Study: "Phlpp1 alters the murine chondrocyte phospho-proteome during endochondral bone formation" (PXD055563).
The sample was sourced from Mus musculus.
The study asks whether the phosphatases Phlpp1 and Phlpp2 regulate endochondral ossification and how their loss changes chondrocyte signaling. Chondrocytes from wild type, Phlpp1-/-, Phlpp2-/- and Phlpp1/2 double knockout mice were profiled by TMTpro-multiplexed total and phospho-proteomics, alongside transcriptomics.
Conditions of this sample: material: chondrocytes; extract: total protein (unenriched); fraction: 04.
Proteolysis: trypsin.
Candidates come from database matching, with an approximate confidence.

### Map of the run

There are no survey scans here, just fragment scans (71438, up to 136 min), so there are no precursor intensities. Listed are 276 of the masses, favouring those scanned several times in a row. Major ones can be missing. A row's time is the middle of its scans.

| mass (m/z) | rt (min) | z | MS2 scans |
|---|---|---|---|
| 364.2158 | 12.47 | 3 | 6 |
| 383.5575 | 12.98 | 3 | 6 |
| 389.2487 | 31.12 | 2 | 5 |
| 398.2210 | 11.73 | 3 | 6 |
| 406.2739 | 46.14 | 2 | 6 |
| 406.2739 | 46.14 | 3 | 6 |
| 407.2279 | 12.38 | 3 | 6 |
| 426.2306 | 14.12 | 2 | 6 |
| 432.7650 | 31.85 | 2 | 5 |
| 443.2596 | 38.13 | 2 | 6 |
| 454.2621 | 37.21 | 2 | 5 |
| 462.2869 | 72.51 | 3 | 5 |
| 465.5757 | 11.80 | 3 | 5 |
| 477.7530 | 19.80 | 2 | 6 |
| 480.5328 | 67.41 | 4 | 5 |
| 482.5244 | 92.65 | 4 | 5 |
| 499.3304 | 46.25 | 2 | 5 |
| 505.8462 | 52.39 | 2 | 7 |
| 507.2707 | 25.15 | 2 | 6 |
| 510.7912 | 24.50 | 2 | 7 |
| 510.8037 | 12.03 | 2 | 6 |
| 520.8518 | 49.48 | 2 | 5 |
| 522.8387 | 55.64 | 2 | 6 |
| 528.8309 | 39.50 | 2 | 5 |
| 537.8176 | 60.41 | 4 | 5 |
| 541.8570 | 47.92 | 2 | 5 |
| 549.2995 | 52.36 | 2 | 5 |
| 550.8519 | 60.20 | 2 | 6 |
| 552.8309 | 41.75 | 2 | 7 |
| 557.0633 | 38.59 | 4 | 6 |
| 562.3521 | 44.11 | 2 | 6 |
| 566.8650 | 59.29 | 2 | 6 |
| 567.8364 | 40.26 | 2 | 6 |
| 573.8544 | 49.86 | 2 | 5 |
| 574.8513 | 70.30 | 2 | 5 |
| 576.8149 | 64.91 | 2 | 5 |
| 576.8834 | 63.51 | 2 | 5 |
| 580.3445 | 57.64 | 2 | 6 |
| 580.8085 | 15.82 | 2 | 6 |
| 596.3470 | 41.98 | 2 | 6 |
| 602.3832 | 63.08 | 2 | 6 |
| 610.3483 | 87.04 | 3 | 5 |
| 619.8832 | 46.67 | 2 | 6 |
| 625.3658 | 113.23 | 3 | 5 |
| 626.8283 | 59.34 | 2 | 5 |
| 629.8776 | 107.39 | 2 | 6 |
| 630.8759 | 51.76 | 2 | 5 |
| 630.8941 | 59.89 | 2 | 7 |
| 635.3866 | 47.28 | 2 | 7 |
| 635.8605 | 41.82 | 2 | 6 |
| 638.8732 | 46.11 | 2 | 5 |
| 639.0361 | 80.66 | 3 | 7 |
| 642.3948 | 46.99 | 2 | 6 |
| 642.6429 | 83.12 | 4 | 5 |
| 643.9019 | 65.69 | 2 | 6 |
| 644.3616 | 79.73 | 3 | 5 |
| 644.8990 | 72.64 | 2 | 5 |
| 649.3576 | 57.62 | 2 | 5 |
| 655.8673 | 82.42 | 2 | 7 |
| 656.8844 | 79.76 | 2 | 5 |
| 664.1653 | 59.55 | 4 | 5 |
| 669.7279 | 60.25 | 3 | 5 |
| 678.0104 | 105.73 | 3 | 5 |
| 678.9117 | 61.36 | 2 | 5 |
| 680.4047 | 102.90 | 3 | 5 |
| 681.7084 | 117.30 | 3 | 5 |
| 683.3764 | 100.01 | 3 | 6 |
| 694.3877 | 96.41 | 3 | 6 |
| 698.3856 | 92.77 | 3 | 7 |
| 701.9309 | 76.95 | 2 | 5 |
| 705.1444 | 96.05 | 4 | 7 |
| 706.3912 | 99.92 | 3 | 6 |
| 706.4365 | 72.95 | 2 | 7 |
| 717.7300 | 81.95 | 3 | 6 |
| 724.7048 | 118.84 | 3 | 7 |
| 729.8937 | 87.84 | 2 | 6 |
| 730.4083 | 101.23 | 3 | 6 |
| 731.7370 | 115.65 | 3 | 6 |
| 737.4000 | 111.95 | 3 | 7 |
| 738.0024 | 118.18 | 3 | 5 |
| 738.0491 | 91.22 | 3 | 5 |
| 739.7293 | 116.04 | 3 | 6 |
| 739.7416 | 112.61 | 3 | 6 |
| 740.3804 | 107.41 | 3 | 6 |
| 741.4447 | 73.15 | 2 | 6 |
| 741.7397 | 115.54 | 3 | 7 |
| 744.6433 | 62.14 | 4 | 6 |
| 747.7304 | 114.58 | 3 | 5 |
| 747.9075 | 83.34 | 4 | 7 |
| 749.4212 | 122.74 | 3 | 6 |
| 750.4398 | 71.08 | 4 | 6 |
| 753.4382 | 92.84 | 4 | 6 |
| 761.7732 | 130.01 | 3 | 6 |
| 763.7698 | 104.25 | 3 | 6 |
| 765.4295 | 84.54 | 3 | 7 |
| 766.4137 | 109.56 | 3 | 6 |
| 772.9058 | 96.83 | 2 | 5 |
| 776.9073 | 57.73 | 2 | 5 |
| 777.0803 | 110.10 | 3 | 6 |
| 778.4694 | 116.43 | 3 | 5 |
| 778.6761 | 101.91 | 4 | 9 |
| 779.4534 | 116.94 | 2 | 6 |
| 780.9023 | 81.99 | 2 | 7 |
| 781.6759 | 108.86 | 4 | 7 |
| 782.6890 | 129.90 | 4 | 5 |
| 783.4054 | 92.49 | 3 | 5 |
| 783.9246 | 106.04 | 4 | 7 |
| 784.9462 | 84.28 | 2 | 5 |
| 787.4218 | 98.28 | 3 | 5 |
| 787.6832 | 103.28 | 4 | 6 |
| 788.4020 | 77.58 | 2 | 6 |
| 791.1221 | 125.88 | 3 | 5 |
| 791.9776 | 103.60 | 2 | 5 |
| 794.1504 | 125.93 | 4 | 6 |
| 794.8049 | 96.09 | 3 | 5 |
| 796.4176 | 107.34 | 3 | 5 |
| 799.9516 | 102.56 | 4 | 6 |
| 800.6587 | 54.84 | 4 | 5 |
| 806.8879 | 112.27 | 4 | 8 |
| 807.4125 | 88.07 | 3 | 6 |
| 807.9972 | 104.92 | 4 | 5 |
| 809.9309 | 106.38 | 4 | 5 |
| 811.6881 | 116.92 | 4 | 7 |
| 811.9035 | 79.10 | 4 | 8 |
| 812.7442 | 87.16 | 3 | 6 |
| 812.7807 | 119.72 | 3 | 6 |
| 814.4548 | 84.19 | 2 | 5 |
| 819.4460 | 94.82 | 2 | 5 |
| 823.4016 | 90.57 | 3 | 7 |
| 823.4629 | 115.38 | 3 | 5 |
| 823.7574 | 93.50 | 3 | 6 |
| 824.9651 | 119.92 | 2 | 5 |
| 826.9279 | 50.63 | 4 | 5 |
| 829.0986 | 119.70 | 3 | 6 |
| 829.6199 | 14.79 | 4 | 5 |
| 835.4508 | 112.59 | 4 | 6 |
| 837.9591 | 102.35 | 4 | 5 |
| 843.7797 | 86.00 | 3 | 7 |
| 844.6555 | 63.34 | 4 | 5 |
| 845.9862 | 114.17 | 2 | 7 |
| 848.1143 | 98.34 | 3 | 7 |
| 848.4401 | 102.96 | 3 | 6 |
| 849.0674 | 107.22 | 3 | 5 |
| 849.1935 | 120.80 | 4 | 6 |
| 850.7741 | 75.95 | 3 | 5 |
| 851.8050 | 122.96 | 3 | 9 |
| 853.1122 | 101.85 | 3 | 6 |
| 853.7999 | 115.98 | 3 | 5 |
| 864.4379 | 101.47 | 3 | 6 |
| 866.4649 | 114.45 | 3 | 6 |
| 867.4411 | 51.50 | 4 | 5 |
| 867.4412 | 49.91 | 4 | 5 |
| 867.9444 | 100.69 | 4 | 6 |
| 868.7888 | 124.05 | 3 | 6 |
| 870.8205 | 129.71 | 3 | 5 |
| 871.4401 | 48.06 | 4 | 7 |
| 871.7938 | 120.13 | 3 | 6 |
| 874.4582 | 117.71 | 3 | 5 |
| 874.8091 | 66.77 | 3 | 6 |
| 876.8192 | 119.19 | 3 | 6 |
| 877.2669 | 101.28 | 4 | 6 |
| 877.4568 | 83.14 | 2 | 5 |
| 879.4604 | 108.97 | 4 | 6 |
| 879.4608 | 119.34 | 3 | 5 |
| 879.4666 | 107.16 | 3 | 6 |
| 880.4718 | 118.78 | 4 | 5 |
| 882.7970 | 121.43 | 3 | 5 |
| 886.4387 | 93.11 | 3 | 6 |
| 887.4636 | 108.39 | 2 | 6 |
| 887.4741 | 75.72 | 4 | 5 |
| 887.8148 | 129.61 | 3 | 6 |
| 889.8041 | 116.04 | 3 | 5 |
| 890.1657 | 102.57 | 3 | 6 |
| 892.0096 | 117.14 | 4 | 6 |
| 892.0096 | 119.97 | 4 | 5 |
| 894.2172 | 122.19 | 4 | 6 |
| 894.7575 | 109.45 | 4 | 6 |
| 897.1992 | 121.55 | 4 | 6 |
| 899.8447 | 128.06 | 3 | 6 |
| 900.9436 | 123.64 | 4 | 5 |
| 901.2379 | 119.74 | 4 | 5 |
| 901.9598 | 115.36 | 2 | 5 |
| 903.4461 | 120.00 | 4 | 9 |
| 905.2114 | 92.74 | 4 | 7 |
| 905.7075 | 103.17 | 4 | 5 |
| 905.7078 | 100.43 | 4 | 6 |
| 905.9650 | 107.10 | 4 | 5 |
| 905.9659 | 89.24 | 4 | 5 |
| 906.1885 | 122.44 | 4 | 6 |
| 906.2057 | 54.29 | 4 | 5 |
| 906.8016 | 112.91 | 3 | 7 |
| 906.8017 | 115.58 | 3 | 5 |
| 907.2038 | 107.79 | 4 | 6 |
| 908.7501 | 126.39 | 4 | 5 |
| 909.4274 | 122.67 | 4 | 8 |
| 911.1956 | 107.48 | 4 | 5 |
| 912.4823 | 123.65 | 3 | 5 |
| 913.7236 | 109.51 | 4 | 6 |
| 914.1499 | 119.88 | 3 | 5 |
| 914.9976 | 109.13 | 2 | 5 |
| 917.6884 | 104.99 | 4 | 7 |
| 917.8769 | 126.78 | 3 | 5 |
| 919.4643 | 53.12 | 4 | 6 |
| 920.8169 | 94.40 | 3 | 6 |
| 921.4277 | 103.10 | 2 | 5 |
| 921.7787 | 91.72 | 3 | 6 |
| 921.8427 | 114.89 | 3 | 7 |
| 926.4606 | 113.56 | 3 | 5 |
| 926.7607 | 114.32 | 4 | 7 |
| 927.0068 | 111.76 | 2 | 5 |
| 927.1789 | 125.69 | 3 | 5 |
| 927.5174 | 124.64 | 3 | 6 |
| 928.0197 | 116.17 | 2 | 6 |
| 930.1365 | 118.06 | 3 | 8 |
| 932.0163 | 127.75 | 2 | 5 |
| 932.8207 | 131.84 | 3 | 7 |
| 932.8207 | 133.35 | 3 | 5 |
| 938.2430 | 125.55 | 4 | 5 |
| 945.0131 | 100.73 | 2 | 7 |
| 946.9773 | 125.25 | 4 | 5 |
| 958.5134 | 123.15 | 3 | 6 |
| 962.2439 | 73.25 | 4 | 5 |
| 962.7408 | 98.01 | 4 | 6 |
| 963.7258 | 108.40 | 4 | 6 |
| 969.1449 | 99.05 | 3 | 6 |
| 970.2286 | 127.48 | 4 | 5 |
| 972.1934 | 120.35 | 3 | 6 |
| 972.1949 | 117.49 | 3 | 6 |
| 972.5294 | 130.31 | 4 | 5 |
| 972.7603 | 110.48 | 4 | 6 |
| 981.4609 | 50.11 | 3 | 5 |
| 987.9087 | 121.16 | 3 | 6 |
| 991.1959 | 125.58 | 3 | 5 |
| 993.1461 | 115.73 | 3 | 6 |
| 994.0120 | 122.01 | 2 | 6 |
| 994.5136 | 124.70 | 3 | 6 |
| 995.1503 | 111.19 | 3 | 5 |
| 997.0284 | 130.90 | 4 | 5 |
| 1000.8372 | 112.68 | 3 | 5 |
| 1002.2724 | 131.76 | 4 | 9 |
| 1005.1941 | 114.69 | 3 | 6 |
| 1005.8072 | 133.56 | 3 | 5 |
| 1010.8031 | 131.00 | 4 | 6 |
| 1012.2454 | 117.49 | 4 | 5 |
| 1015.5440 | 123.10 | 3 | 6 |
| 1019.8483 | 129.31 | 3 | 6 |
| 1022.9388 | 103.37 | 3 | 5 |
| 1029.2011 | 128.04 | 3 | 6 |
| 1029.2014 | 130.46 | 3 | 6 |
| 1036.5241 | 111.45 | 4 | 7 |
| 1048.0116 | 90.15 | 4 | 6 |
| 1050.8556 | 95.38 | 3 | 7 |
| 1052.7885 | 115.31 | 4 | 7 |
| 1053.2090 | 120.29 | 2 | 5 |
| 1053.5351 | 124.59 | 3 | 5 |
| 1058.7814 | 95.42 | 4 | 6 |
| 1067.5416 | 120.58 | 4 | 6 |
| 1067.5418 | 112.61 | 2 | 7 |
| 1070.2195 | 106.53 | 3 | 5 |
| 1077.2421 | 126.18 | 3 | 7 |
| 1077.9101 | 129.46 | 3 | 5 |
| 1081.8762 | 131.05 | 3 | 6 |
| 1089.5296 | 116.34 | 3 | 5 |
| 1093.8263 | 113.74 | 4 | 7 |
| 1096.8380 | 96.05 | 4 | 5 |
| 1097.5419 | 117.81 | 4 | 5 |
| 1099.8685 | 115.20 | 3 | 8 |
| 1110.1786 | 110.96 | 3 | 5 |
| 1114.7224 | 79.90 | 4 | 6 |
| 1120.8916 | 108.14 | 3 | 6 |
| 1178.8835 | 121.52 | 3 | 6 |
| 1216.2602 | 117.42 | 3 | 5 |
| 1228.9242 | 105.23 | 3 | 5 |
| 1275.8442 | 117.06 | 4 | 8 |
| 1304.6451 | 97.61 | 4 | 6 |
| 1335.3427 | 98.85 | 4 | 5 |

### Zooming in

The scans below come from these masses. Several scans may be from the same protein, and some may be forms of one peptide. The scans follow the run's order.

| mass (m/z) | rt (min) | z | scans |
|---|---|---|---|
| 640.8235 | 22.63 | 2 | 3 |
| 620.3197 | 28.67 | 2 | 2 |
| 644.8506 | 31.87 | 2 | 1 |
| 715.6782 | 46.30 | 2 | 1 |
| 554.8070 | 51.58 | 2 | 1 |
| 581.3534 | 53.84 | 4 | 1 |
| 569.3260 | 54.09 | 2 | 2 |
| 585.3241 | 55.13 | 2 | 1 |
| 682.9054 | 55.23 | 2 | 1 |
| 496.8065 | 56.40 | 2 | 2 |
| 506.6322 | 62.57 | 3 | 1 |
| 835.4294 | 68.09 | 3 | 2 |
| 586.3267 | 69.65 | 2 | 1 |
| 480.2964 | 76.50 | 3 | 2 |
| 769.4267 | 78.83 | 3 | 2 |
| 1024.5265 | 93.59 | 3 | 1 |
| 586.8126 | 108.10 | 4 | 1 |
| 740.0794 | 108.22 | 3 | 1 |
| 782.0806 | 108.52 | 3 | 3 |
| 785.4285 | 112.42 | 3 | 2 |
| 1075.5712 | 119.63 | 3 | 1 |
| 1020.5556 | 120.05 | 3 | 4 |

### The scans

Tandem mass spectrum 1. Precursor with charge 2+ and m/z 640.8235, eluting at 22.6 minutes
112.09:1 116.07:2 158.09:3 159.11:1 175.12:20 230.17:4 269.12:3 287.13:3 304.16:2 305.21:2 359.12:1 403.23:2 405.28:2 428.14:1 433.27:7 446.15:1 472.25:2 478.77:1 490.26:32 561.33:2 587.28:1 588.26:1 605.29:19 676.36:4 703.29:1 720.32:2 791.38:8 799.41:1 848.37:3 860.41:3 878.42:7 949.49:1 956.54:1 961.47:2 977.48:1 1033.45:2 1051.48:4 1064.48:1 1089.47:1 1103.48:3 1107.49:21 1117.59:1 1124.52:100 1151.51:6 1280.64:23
Peak annotations: imm(R-NH3) (112.09); y1-NH3 (158.09); y1 (175.12); y2-NH3 (287.13); y2 (304.16); intact tag (305.21); int QDD (359.12); y3 (403.23); a1 (405.28); b1 (433.27); int QDDS (446.15); y4-H2O (472.25); y4 (490.26); b2 (561.33); y5-H2O (587.28); y5-NH3 (588.26); y5 (605.29); b3 (676.36); y6-NH3 (703.29); y6 (720.32); b4 (791.38); y7 (848.37); b5-H2O (860.41); b5 (878.42); a6 (949.49); b6 (977.48); p (1280.64)
Plausible peptides:
1. (tmtpro)-QQDDSVER (prob. 99%)
Protein: Tyrosine--tRNA ligase, mitochondrial (Yars2, Q8BYL4)

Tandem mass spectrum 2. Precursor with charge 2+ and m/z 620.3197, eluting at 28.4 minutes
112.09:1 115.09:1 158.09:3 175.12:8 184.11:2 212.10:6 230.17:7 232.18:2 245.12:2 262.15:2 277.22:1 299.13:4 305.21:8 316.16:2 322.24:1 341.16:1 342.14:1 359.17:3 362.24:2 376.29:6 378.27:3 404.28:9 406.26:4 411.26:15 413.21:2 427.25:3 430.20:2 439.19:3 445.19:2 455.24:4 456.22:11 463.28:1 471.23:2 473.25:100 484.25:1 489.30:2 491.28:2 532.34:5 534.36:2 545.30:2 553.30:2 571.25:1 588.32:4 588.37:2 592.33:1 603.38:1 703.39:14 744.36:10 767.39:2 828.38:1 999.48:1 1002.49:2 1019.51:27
Peak annotations: imm(R-NH3) (112.09); y1-NH3 (158.09); y1 (175.12); int PN-CO (184.11); int PN (212.10); y2-NH3 (245.12); y2 (262.15); int PNS (299.13); intact tag (305.21); y3-NH3 (359.17); a1 (378.27); b1 (406.26); y4-H2O (455.24); y4-NH3 (456.22); y4 (473.25); b2-CH4SO (489.30); b2 (553.30); y5-NH3 (571.25); p-CH4SO^2 (588.32); b3-CH4SO (588.37); b4-CH4SO (703.39); b4 (767.39)
Plausible peptides:
1. (tmtpro)-TM(ox)VDPNSR (prob. 99%)
Protein: Alpha-parvin (Parva, Q9EPC1)

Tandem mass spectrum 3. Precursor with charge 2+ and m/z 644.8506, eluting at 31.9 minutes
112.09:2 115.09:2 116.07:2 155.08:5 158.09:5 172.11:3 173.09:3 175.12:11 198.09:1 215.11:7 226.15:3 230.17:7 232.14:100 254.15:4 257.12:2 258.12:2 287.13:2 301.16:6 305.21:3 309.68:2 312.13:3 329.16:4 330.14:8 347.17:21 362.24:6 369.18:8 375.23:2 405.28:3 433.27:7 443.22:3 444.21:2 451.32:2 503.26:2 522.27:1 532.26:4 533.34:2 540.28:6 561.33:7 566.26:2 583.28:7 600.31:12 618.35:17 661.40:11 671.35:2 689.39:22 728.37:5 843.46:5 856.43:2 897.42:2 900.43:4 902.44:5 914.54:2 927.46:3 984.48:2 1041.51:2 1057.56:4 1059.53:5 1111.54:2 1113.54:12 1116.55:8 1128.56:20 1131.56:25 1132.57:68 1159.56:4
Peak annotations: imm(R-NH3) (112.09); int PG (155.08); y1-NH3 (158.09); y1 (175.12); y2-NH3 (215.11); y2 (232.14); int PGV (254.15); int AQG (257.12); intact tag (305.21); y3-H2O (329.16); y3-NH3 (330.14); y3 (347.17); b1 (362.24); int PGVN(deam) (369.18); a2 (405.28); b2 (433.27); y5 (503.26); a3 (533.34); b3 (561.33); y6-NH3 (583.28); y6 (600.31); b4 (618.35); a5 (661.40); y7 (671.35); b5 (689.39); y8 (728.37); b7 (843.46); y9 (856.43); y10 (927.46); b9 (1057.56)
Plausible peptides:
1. (tmtpro)-GAQGAPGVN(deam)GR (prob. 99%)
Protein: Collagen alpha-1(X) chain (Col10a1, Q05306)

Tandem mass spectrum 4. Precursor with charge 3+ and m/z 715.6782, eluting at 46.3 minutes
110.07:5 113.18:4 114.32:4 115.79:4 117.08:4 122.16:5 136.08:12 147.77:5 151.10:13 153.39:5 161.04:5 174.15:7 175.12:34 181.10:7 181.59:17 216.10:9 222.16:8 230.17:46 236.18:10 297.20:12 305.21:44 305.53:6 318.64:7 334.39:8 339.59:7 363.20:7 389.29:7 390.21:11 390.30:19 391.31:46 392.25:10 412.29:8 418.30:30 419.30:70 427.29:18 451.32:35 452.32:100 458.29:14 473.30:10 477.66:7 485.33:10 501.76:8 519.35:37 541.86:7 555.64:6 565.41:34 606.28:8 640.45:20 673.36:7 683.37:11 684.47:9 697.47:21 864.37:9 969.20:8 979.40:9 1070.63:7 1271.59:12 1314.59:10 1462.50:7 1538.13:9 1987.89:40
Peak annotations: imm(Y) (136.08); y1 (175.12); intact tag (305.21); y3 (390.21); b1 (392.25); y5 (606.28); b3 (683.37); y7 (864.37); y8 (979.40); y11-NH3 (1314.59)
Plausible peptides:
1. (tmtpro)-SYQMPVRDEESESQR (prob. 90%)
Protein: Protein phosphatase 1 regulatory subunit 12C (Ppp1r12c, Q3UMT1)

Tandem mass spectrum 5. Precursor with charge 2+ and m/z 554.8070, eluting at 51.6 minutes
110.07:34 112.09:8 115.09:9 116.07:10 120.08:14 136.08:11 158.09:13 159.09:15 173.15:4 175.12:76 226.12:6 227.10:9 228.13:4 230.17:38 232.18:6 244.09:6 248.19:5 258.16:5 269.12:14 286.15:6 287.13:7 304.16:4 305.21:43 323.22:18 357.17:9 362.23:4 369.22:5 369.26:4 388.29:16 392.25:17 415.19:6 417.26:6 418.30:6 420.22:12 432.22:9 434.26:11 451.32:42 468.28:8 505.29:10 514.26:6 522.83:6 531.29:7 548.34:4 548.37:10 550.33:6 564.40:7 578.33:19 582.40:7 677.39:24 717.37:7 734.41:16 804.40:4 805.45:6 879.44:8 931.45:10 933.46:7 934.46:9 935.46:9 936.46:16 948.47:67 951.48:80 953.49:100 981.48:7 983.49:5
Peak annotations: imm(R-NH3) (112.09); y1-NH3 (158.09); imm(W) (159.09); y1 (175.12); int VGA (228.13); y2-H2O (286.15); y2-NH3 (287.13); y2 (304.16); intact tag (305.21); b1 (392.25); y4-NH3 (415.19); y4 (432.22); y5-NH3 (514.26); y5 (531.29); a2 (550.33); b2 (578.33); b3 (677.39); y6 (717.37); b4 (734.41); b5 (805.45)
Plausible peptides:
1. (tmtpro)-SWVGAER (prob. 99%)
Protein: UPF0696 protein C11orf68 homolog (Bles03, Q8VD62)

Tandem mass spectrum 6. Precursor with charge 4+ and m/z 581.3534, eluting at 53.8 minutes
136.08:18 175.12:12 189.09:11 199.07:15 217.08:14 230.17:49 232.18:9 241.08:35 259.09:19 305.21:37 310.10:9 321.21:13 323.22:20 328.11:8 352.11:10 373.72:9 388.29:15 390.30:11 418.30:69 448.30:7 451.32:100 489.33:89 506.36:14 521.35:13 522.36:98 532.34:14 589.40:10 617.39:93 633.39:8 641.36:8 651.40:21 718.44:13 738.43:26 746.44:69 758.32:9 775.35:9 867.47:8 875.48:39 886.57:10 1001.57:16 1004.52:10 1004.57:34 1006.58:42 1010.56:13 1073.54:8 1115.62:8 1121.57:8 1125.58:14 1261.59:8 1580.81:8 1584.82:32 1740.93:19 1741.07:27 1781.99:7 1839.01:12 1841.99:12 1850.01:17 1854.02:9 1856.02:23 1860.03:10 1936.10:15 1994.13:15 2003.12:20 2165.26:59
Peak annotations: intact tag (305.21); y1 (451.32); y4^2 (521.35); b5^2 (641.36)
Plausible peptides:
1. (tmtpro)-K(tmtpro)WQDDTGK(tmtpro)K(tmtpro) (prob. 90%)
Protein: Large ribosomal subunit protein uL3 (Rpl3, P27659)

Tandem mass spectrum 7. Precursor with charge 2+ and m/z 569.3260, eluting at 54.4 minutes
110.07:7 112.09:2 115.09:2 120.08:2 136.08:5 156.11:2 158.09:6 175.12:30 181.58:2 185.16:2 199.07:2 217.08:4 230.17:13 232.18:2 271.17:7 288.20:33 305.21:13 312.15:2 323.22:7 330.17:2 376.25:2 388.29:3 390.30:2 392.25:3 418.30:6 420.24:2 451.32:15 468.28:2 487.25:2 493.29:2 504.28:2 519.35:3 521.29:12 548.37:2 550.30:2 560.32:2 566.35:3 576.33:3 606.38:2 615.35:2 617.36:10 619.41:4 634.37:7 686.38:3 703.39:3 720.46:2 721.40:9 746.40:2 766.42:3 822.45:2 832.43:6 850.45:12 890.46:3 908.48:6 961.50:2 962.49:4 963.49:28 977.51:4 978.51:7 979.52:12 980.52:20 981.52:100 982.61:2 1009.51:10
Peak annotations: imm(R-NH3) (112.09); y1-NH3 (158.09); y1 (175.12); y2-NH3 (271.17); y2 (288.20); intact tag (305.21); int EIS-H2O (312.15); int EIS (330.17); b1 (392.25); y4-NH3 (487.25); a2 (493.29); y4 (504.28); b2 (521.29); p-H2O^2 (560.32); a3 (606.38); y5 (617.36); b3 (634.37); b4-H2O (703.39); b4 (721.40); y6 (746.40); a5 (822.45); b5-H2O (832.43); b5 (850.45)
Plausible peptides:
1. (tmtpro)-SEISELR (prob. 98%)
Protein: Keratin, type I cytoskeletal 14 (KRT14, P02533, Homo sapiens) (or a close relative), a common contaminant

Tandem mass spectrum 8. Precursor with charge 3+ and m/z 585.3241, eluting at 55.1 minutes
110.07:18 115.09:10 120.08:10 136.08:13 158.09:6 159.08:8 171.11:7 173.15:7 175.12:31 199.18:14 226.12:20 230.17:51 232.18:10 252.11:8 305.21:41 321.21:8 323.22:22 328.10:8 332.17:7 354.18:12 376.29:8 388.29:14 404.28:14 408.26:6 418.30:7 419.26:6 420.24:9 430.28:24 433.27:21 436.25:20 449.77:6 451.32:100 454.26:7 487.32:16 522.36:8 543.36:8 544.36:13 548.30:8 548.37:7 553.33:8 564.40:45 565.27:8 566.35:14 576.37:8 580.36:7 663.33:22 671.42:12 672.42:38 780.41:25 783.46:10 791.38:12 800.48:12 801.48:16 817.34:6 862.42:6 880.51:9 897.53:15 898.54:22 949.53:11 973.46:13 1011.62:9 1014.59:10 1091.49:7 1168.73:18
Peak annotations: intact tag (305.21); b1 (433.27); y1 (451.32); b2 (548.30); y2 (564.40); b3 (663.33); b4 (791.38); b5 (862.42); b8 (1091.49)
Plausible peptides:
1. (tmtpro)-QDDQAGDGVIK(tmtpro) (prob. 99%)
Protein: eIF-2-alpha kinase GCN2 (Eif2ak4, Q9QZ05)

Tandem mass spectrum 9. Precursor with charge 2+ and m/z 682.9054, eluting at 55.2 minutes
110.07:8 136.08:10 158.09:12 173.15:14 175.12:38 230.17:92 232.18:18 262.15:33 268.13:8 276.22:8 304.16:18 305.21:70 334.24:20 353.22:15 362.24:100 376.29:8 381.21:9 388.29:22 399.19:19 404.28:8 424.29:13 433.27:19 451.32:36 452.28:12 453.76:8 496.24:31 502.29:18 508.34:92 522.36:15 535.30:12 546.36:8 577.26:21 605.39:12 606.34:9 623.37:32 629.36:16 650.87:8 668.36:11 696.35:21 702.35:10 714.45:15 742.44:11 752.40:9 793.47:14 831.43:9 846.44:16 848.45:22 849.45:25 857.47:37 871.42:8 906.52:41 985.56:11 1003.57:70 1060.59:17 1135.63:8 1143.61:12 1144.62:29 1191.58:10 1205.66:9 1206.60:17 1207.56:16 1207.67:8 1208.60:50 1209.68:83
Peak annotations: int PP(ox)G (268.13); intact tag (305.21); a1 (334.24); b1 (362.24); int PP(ox)GL (381.21); int P(ox)GLD (399.19); y1 (451.32); y6^2 (453.76); int PP(ox)GLD (496.24); y7^2 (502.29); y2 (508.34); y3-NH3 (606.34); y3 (623.37); b4 (629.36); a5 (714.45); b5 (742.44); y5 (793.47); b6 (857.47); y6 (906.52); y7-H2O (985.56); y7 (1003.57)
Plausible peptides:
1. (tmtpro)-GPP(ox)GLDGK(tmtpro) (prob. 45%)
2. (tmtpro)-GPP(ox)GIDGK(tmtpro) (prob. 45%)
The I/L forms fit the peaks equally well.
Protein: Collagen alpha-1(X) chain (Col10a1, Q05306) (or a close relative)

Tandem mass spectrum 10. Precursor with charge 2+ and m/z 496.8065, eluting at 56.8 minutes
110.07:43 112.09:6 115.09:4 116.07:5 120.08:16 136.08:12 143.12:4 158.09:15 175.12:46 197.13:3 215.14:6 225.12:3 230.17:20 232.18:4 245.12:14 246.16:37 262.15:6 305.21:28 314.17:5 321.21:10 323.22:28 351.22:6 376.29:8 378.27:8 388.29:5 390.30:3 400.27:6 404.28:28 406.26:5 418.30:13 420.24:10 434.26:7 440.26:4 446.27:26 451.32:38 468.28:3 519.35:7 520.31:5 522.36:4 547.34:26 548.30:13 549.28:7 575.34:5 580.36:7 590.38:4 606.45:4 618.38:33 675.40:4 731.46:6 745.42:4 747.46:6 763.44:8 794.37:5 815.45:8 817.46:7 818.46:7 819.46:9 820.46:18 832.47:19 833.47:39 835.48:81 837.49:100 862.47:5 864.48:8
Peak annotations: no assignments
Plausible peptides: unknown

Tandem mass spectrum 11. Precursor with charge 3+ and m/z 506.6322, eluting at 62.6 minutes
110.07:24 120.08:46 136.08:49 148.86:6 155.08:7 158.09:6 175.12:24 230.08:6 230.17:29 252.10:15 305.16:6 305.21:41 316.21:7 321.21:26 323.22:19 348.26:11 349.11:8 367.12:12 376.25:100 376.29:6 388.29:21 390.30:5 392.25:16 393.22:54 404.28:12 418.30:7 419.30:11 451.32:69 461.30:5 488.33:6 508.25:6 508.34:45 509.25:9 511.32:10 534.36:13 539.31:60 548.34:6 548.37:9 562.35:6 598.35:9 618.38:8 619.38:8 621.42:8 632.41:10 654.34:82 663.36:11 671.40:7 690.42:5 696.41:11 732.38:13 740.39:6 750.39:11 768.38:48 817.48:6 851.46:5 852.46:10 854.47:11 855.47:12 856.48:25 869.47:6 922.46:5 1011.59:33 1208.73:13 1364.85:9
Peak annotations: imm(F) (120.08); intact tag (305.21); y1 (451.32); y2 (508.34); b2 (548.34); y3 (621.42); b3 (663.36); b4-H2O (732.38); b4 (750.39)
Plausible peptides:
1. K(tmtpro)DDSFLGK(tmtpro) (prob. 80%)
2. (tmtpro)-KDDSFLGK(tmtpro) (prob. 10%)
Too few site-determining ions to place the modification firmly.
Protein: Alpha-parvin (Parva, Q9EPC1)

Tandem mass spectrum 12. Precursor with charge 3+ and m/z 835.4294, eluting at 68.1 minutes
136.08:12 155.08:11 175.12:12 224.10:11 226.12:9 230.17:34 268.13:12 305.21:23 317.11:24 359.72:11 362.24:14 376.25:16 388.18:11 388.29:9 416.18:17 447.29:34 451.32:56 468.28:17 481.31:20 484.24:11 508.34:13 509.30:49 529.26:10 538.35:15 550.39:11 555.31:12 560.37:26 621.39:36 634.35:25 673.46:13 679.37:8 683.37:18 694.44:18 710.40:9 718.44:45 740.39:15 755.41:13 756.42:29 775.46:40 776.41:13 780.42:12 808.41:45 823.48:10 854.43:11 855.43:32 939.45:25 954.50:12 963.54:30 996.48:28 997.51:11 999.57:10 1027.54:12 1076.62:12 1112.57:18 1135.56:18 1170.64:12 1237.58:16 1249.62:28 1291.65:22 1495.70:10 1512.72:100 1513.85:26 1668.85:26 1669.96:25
Peak annotations: int GPP(ox) (268.13); intact tag (305.21); y4^2 (359.72); b1 (362.24); y1 (451.32); a2 (481.31); y2 (508.34); b2 (509.30); y3 (621.39); y10^2 (634.35); b4 (679.37); y4 (718.44); y5 (775.46); a5 (780.42); b5 (808.41); b6 (939.45); b7 (996.48); y9 (1170.64); b10 (1237.58)
Plausible peptides:
1. (tmtpro)-GFP(ox)GEMGPSGPP(ox)GPQGPP(ox)GK(tmtpro) (prob. 65%)
2. (tmtpro)-GFP(ox)GEMGPSGPPGP(ox)QGPP(ox)GK(tmtpro) (prob. 5%)
Too few site-determining ions to place the modification firmly.
Protein: Collagen alpha-1(X) chain (Col10a1, Q05306), if the peptide is right

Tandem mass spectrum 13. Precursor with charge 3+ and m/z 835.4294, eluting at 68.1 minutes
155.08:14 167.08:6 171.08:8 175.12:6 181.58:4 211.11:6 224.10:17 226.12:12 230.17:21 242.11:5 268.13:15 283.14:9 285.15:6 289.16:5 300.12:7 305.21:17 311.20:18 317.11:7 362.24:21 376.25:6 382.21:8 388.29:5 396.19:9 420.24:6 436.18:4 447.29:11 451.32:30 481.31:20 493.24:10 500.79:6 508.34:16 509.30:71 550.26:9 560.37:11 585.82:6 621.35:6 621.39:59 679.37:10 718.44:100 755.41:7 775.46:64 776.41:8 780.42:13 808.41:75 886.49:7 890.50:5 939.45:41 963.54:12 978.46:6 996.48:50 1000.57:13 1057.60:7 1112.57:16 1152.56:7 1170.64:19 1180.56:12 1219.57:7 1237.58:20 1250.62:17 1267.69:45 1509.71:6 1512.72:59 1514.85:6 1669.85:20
Peak annotations: int GP (155.08); int P(ox)G (171.08); int PP(ox) (211.11); int GPS-H2O (224.10); int PQ (226.12); int GPS (242.11); int GPP(ox) (268.13); int GPQ (283.14); int P(ox)GE (300.12); intact tag (305.21); y3^2 (311.20); b1 (362.24); int P(ox)GPQ (396.19); y1 (451.32); a2 (481.31); int PP(ox)GPQ (493.24); y7^2 (500.79); y2 (508.34); b2 (509.30); int PP(ox)GPQG (550.26); y9^2 (585.82); y3 (621.39); b4 (679.37); y4 (718.44); y5 (775.46); a5 (780.42); b5 (808.41); y6-NH3 (886.49); b6 (939.45); b7-H2O (978.46); b7 (996.48); y7 (1000.57); y8 (1057.60); a9 (1152.56); y9 (1170.64); b9 (1180.56); b10-H2O (1219.57); b10 (1237.58); y10 (1267.69)
Plausible peptides:
1. (tmtpro)-GFP(ox)GEMGPSGPP(ox)GPQGPP(ox)GK(tmtpro) (prob. 75%)
Protein: Collagen alpha-1(X) chain (Col10a1, Q05306), if the peptide is right

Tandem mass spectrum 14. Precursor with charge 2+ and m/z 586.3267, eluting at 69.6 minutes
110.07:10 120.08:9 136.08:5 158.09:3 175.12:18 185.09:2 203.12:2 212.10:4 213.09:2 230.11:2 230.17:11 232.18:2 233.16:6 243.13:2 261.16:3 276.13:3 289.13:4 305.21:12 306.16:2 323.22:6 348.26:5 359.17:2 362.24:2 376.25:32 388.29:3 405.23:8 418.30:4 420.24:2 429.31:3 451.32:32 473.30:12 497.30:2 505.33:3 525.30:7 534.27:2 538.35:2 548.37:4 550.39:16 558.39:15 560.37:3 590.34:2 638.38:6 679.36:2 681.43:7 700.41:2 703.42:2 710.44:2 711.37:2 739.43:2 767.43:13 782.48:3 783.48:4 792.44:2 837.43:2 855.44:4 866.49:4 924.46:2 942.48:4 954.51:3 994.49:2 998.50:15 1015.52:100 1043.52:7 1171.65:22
Peak annotations: imm(Y) (136.08); y1-NH3 (158.09); y1 (175.12); y2-NH3 (289.13); intact tag (305.21); y2 (306.16); b1 (362.24); y3 (405.23); a2 (497.30); b2 (525.30); y4 (534.27); b3 (638.38); a4 (739.43); b4 (767.43); b5 (866.49); p (1171.65)
Plausible peptides:
1. (tmtpro)-GYIEVMR (prob. 99%)
Protein: Protein phosphatase 1 regulatory subunit 12C (Ppp1r12c, Q3UMT1)

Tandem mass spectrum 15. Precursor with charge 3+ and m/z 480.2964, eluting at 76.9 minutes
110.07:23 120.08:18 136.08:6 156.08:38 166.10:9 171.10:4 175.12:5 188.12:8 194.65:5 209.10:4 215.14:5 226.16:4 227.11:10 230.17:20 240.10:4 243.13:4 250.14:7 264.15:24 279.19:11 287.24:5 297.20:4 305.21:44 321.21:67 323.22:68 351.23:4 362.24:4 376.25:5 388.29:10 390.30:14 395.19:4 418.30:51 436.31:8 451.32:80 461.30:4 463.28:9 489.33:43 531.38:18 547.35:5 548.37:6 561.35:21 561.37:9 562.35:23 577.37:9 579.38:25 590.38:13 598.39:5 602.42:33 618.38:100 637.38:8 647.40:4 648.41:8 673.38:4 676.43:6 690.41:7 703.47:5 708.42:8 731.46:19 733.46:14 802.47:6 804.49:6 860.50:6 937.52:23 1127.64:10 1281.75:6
Peak annotations: y1^2 (226.16); intact tag (305.21); a1 (390.30); b1 (418.30); y1 (451.32); b2 (489.33); y2-H2O (561.37); y2-NH3 (562.35); y2 (579.38); a3 (590.38); b3 (618.38); y3-H2O (690.41); a4 (703.47); y3 (708.42); b4 (731.46); b5 (860.50)
Plausible peptides:
1. (tmtpro)-LAELEQK(tmtpro) (prob. 99%)
Protein: Cell cycle progression protein 1 (Ccpg1, Q640L3) (or a close relative)

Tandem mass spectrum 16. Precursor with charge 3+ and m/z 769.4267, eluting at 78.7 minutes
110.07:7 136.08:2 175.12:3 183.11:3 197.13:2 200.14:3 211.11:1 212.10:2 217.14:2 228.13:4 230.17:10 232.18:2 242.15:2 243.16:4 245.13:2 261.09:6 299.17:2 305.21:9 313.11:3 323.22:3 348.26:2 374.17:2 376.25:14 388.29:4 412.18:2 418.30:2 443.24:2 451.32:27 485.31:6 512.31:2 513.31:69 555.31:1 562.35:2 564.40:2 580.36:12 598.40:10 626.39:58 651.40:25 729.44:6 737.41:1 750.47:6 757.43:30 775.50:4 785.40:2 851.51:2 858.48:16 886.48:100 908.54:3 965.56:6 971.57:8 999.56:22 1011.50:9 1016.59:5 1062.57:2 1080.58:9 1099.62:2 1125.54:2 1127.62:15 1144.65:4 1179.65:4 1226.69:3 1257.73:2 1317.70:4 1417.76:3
Peak annotations: imm(H) (110.07); int QV-CO (200.14); int LM-CO (217.14); int QV (228.13); int IQ (242.15); int LM (245.13); int ME (261.09); intact tag (305.21); a1 (348.26); int LME (374.17); b1 (376.25); y1 (451.32); a2 (485.31); b2 (513.31); b7-H2O^2 (555.31); y2-H2O (562.35); y2 (580.36); a3 (598.40); b3 (626.39); y3 (651.40); a4 (729.44); y4 (750.47); b4 (757.43); y5 (851.51); a5 (858.48); b5 (886.48); y6 (908.54); y7 (965.56); a6 (971.57); b6 (999.56); y8-H2O (1062.57); y8 (1080.58); a7 (1099.62); b7 (1127.62); y9 (1179.65); b8 (1226.69)
Plausible peptides:
1. (tmtpro)-AHLMEIQVN(deam)GGTVAEK(tmtpro) (prob. 99%)
Protein: Large ribosomal subunit protein uL3 (Rpl3, P27659)

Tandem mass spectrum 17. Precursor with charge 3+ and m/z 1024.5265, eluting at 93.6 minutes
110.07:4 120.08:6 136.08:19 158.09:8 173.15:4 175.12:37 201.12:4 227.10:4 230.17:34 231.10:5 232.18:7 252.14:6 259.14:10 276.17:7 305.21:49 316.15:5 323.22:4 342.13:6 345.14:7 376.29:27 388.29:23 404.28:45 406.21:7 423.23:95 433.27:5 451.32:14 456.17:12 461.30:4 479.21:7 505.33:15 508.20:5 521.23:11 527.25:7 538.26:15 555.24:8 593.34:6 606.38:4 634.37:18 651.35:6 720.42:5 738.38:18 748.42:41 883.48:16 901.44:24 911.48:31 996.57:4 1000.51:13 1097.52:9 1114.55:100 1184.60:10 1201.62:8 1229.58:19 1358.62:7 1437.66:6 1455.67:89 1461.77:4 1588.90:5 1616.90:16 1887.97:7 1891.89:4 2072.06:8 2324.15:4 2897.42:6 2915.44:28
Peak annotations: imm(F) (120.08); imm(Y) (136.08); y1-NH3 (158.09); y1 (175.12); int SI (201.12); int PE (227.10); int TE (231.10); y2-NH3 (259.14); y2 (276.17); intact tag (305.21); int SID (316.15); int PED (342.13); int TEN (345.14); a1 (376.29); b1 (404.28); y3-NH3 (406.21); y3 (423.23); int PEDN (456.17); int YSID (479.21); b2 (505.33); int TENY (508.20); y4-NH3 (521.23); y4 (538.26); int PEDNV (555.24); int C(cam)K(tmtpro) (593.34); a3 (606.38); b3 (634.37); y5 (651.35); a4 (720.42); y6 (738.38); b4 (748.42); a5 (883.48); y7 (901.44); b5 (911.48); y8 (1000.51); y9-NH3 (1097.52); y9 (1114.55); b7 (1184.60); y10 (1229.58); y11 (1358.62); y12-H2O (1437.66); y12 (1455.67); a8 (1588.90); b8 (1616.90); y13 (1887.97); b12 (2072.06); y16 (2324.15)
Plausible peptides:
1. (tmtpro)-VTENYLC(cam)K(tmtpro)PEDNVYSIDFTR (prob. 99%)
Protein: Protein unc-119 homolog B (Unc119b, Q8C4B4)

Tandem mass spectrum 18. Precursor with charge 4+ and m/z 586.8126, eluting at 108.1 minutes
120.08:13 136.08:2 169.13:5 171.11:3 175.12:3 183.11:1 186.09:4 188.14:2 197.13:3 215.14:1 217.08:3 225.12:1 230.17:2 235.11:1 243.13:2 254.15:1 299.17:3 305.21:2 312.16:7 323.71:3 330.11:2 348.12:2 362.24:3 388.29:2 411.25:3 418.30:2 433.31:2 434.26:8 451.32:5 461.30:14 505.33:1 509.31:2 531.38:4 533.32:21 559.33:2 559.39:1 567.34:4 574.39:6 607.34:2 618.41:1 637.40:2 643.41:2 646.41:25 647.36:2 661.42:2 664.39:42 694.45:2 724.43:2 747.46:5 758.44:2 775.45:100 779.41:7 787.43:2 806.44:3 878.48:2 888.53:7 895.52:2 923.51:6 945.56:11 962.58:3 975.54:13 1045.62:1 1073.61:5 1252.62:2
Peak annotations: imm(F) (120.08); y1 (175.12); int PGV (254.15); intact tag (305.21); int DVP (312.16); int MTD-H2O (330.11); int MTD (348.12); b1 (362.24); y3 (411.25); a2 (433.31); b2 (461.30); y5 (567.34); b3 (574.39); b4-H2O (643.41); y6-NH3 (647.36); b4 (661.42); y6 (664.39); b5-H2O (758.44); y7 (779.41); y8 (878.48); a6 (895.52); b6 (923.51); y9 (975.54); b9-H2O (1252.62)
Plausible peptides:
1. (tmtpro)-GVLSDFMTDVPVDPGVVHR (prob. 99%)
Protein: Tumor protein D54 (Tpd52l2, Q9CYZ2)

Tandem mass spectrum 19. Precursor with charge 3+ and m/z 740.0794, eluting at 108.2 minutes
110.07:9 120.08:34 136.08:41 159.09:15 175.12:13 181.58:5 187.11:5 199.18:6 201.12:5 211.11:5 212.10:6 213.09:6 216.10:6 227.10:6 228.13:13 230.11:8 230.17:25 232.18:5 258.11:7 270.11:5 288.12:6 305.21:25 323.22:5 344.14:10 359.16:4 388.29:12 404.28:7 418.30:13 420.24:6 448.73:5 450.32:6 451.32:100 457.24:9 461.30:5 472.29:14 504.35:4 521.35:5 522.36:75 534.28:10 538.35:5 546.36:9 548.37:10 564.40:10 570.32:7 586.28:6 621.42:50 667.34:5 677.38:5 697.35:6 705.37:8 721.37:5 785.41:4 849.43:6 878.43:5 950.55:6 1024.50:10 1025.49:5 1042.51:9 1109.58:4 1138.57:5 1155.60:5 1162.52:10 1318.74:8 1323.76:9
Peak annotations: b2-NH3 (211.11); int QT-H2O (212.10); int NT (216.10); b2 (228.13); int QT (230.11); int EQ (258.11); intact tag (305.21); int IDD (344.14); int TEQ (359.16); y1 (451.32); b4 (457.24); y2 (522.36); b5 (570.32); y3 (621.42); b6-NH3 (667.34); b7 (785.41); y6 (950.55); b9-H2O (1024.50); b9-NH3 (1025.49); b9 (1042.51); b10-NH3 (1138.57); b10 (1155.60)
Plausible peptides:
1. VQTQLNTEQLIDDVVAK(tmtpro) (prob. 99%)
Protein: UAP56-interacting factor (Fyttd1, Q91Z49)

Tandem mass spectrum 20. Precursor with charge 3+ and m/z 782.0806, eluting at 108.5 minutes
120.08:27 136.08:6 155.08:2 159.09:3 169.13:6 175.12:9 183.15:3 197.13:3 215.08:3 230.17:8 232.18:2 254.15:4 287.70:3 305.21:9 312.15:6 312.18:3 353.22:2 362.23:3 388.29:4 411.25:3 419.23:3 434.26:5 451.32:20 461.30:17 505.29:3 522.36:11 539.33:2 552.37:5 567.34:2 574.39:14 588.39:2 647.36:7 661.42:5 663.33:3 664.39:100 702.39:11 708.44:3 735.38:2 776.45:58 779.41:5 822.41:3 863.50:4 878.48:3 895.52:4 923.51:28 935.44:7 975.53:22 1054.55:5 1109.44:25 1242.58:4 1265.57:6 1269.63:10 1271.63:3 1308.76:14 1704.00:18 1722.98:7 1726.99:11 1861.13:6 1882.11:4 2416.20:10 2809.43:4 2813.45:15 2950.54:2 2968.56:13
Same neutral mass as scan 18, at another charge and at about the same time. Recurring here: scan 18's b6, y1, y3, y5, y6, y7, y8 and y9.
Peak annotations: imm(F) (120.08); int PG (155.08); int VP-CO (169.13); y1 (175.12); int VP (197.13); int PGV (254.15); intact tag (305.21); int DVP (312.15); y2 (312.18); int PGVV (353.22); b1 (362.23); y3 (411.25); b2 (461.30); y5 (567.34); b3 (574.39); y6-NH3 (647.36); b4 (661.42); y6 (664.39); b5 (776.45); y7 (779.41); y8 (878.48); a6 (895.52); b6 (923.51); y9 (975.53); b7 (1054.55)
Plausible peptides:
1. (tmtpro)-GVLSDFMTDVPVDPGVVHR (prob. 99%)
Protein: Tumor protein D54 (Tpd52l2, Q9CYZ2)

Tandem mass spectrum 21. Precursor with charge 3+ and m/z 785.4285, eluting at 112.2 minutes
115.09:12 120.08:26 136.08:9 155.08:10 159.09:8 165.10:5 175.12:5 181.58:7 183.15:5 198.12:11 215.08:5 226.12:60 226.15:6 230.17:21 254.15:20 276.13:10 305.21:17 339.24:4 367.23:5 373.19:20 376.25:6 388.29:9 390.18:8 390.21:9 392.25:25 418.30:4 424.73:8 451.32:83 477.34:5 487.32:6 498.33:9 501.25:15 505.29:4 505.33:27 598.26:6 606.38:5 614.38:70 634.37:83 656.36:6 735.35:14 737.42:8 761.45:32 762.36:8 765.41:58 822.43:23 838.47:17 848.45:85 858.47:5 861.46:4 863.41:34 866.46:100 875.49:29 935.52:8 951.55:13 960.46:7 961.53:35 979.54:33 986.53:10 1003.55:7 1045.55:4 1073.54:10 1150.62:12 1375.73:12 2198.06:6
Peak annotations: imm(F) (120.08); imm(Y) (136.08); int PQ-CO (198.12); int PQ (226.12); int QF (276.13); intact tag (305.21); int PQF (373.19); int FQN (390.18); b1 (392.25); y1 (451.32); a2 (477.34); b2-H2O (487.32); int PQFQ (501.25); b2 (505.33); a3 (606.38); y2 (614.38); b3 (634.37); a4 (737.42); y3 (761.45); int PQFQNF (762.36); b4 (765.41); a5 (838.47); b5-H2O (848.45); y4-NH3 (858.47); b5 (866.46); y4 (875.49); a6 (951.55); b6-H2O (961.53); b6 (979.54); y5-NH3 (986.53); y5 (1003.55); y6 (1150.62); y8 (1375.73)
Plausible peptides:
1. (tmtpro)-SIEMTIPQFQNFYK(tmtpro) (prob. 99%)
Protein: COMM domain-containing protein 6 (Commd6, Q3V4B5)

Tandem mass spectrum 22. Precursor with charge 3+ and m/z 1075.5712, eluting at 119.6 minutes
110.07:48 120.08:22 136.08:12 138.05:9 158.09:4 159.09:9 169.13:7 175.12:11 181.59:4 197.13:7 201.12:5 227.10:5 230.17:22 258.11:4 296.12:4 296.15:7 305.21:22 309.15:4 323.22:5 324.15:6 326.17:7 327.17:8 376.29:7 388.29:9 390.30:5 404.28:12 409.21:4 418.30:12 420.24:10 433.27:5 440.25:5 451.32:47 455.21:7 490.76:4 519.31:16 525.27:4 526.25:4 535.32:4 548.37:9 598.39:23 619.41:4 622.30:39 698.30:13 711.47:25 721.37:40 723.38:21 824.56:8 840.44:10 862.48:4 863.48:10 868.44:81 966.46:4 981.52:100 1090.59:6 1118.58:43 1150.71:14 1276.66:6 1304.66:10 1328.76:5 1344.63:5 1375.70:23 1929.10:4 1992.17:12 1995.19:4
Peak annotations: imm(H) (110.07); imm(F) (120.08); imm(W) (159.09); int PV-CO (169.13); int PV (197.13); int EAG (258.11); int HW-CO (296.15); intact tag (305.21); int PTQ-H2O (309.15); int HW (324.15); int PVE (326.17); int PTQ (327.17); b1 (420.24); int PTQI (440.25); y1 (451.32); int PVEE (455.21); int PVEEA (526.25); y2 (598.39); b3 (622.30); y3 (711.47); b4 (721.37); y4 (824.56); a5 (840.44); b5 (868.44); b6 (981.52); a7 (1090.59); b7 (1118.58); y7 (1150.71); a8 (1276.66); b8 (1304.66); b9 (1375.70)
Plausible peptides:
1. (tmtpro)-DSDVFLHWAPVEEAGDPTQILFK(tmtpro) with an M+2 precursor (prob. 99%)
Protein: TBC1 domain family member 17 (Tbc1d17, Q8BYH7)

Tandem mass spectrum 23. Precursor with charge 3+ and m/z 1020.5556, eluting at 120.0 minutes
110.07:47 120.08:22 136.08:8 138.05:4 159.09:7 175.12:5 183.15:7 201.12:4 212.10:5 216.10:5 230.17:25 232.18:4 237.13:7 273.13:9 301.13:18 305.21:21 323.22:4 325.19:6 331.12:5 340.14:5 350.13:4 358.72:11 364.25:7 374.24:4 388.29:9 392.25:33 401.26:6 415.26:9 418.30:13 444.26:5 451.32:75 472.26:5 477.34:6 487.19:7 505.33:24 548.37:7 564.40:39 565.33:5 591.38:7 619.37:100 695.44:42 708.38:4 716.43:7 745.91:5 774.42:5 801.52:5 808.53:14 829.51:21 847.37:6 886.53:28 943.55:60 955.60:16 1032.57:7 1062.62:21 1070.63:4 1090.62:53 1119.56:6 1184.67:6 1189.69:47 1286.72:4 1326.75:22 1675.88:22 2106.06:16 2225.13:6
Peak annotations: imm(H) (110.07); imm(F) (120.08); imm(Y) (136.08); int VT (201.12); int NP (212.10); int TN (216.10); int VH (237.13); int HY-CO (273.13); int HY (301.13); intact tag (305.21); int INP (325.19); int TND (331.12); int YGE (350.13); a1 (364.25); b1 (392.25); y1 (451.32); int PLGGF (472.26); a2 (477.34); int HYGE (487.19); b2 (505.33); y2 (564.40); a3 (591.38); b3 (619.37); y3 (695.44); b4 (716.43); a5 (801.52); y4 (808.53); b5 (829.51); b6 (886.53); b7 (943.55); y5 (955.60); a8 (1062.62); y6 (1070.63); b8 (1090.62); y7 (1184.67); b9 (1189.69); b10 (1326.75); b13 (1675.88)
Plausible peptides:
1. (tmtpro)-SINPLGGFVHYGEVTNDFIMLK(tmtpro) (prob. 99%)
Protein: Large ribosomal subunit protein uL3 (Rpl3, P27659)

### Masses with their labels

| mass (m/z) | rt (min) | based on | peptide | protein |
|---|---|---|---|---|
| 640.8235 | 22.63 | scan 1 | (tmtpro)-QQDDSVER | Yars2 |
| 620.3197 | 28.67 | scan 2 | (tmtpro)-TM(ox)VDPNSR | Parva |
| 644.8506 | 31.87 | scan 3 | (tmtpro)-GAQGAPGVN(deam)GR | Col10a1 |
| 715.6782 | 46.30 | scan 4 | (tmtpro)-SYQMPVRDEESESQR | Ppp1r12c |
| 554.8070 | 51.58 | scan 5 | (tmtpro)-SWVGAER | Bles03 |
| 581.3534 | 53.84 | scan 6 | (tmtpro)-K(tmtpro)WQDDTGK(tmtpro)K(tmtpro) | Rpl3 |
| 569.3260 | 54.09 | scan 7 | (tmtpro)-SEISELR | KRT14 of Homo sapiens (or a close relative), a contaminant |
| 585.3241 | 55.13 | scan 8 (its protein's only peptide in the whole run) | (tmtpro)-QDDQAGDGVIK(tmtpro) | Eif2ak4 (rests on one peptide) |
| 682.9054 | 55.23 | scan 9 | (tmtpro)-GPP(ox)GLDGK(tmtpro) (I or L uncertain) | Col10a1 (or a close relative) |
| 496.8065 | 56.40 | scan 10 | no label | - |
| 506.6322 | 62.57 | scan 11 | K(tmtpro)DDSFLGK(tmtpro) (site uncertain) | Parva |
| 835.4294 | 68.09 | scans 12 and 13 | (tmtpro)-GFP(ox)GEMGPSGPP(ox)GPQGPP(ox)GK(tmtpro) (uncertain) | Col10a1, if the peptide is right |
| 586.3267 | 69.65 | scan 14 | (tmtpro)-GYIEVMR | Ppp1r12c |
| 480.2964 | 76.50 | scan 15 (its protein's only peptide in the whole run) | (tmtpro)-LAELEQK(tmtpro) | Ccpg1 (or a close relative) (rests on one peptide) |
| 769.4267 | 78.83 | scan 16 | (tmtpro)-AHLMEIQVN(deam)GGTVAEK(tmtpro) | Rpl3 |
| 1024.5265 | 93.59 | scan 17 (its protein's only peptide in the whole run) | (tmtpro)-VTENYLC(cam)K(tmtpro)PEDNVYSIDFTR | Unc119b (rests on one peptide) |
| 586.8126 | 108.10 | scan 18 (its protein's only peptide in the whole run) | (tmtpro)-GVLSDFMTDVPVDPGVVHR | Tpd52l2 (rests on one peptide) |
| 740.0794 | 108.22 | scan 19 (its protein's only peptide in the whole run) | VQTQLNTEQLIDDVVAK(tmtpro) | Fyttd1 (rests on one peptide) |
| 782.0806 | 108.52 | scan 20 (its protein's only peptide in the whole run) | (tmtpro)-GVLSDFMTDVPVDPGVVHR | Tpd52l2 (rests on one peptide) |
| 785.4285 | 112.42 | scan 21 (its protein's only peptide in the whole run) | (tmtpro)-SIEMTIPQFQNFYK(tmtpro) | Commd6 (rests on one peptide) |
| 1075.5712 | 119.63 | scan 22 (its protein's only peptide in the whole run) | (tmtpro)-DSDVFLHWAPVEEAGDPTQILFK(tmtpro) with an M+2 precursor | Tbc1d17 (rests on one peptide) |
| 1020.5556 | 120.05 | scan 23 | (tmtpro)-SINPLGGFVHYGEVTNDFIMLK(tmtpro) | Rpl3 |

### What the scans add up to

- Scans 2 and 11: 2 peptides of Alpha-parvin (Parva, Q9EPC1). These scans cover residues 25-32 and 82-89 of its 372 residues.
- Scans 3 and 9: 2 peptides of Collagen alpha-1(X) chain (Col10a1, Q05306). These scans cover residues 177-187 and 380-387 of its 680 residues. 1 of the peptides could also come from a close relative. Scans 12 and 13 may belong here too.
- Scans 4 and 14: 2 peptides of Protein phosphatase 1 regulatory subunit 12C (Ppp1r12c, Q3UMT1). These scans cover residues 242-248 and 532-546 of its 782 residues.
- Scans 6, 16 and 23: 3 peptides of Large ribosomal subunit protein uL3 (Rpl3, P27659). These scans cover residues 136-144, 178-193 and 313-334 of its 403 residues.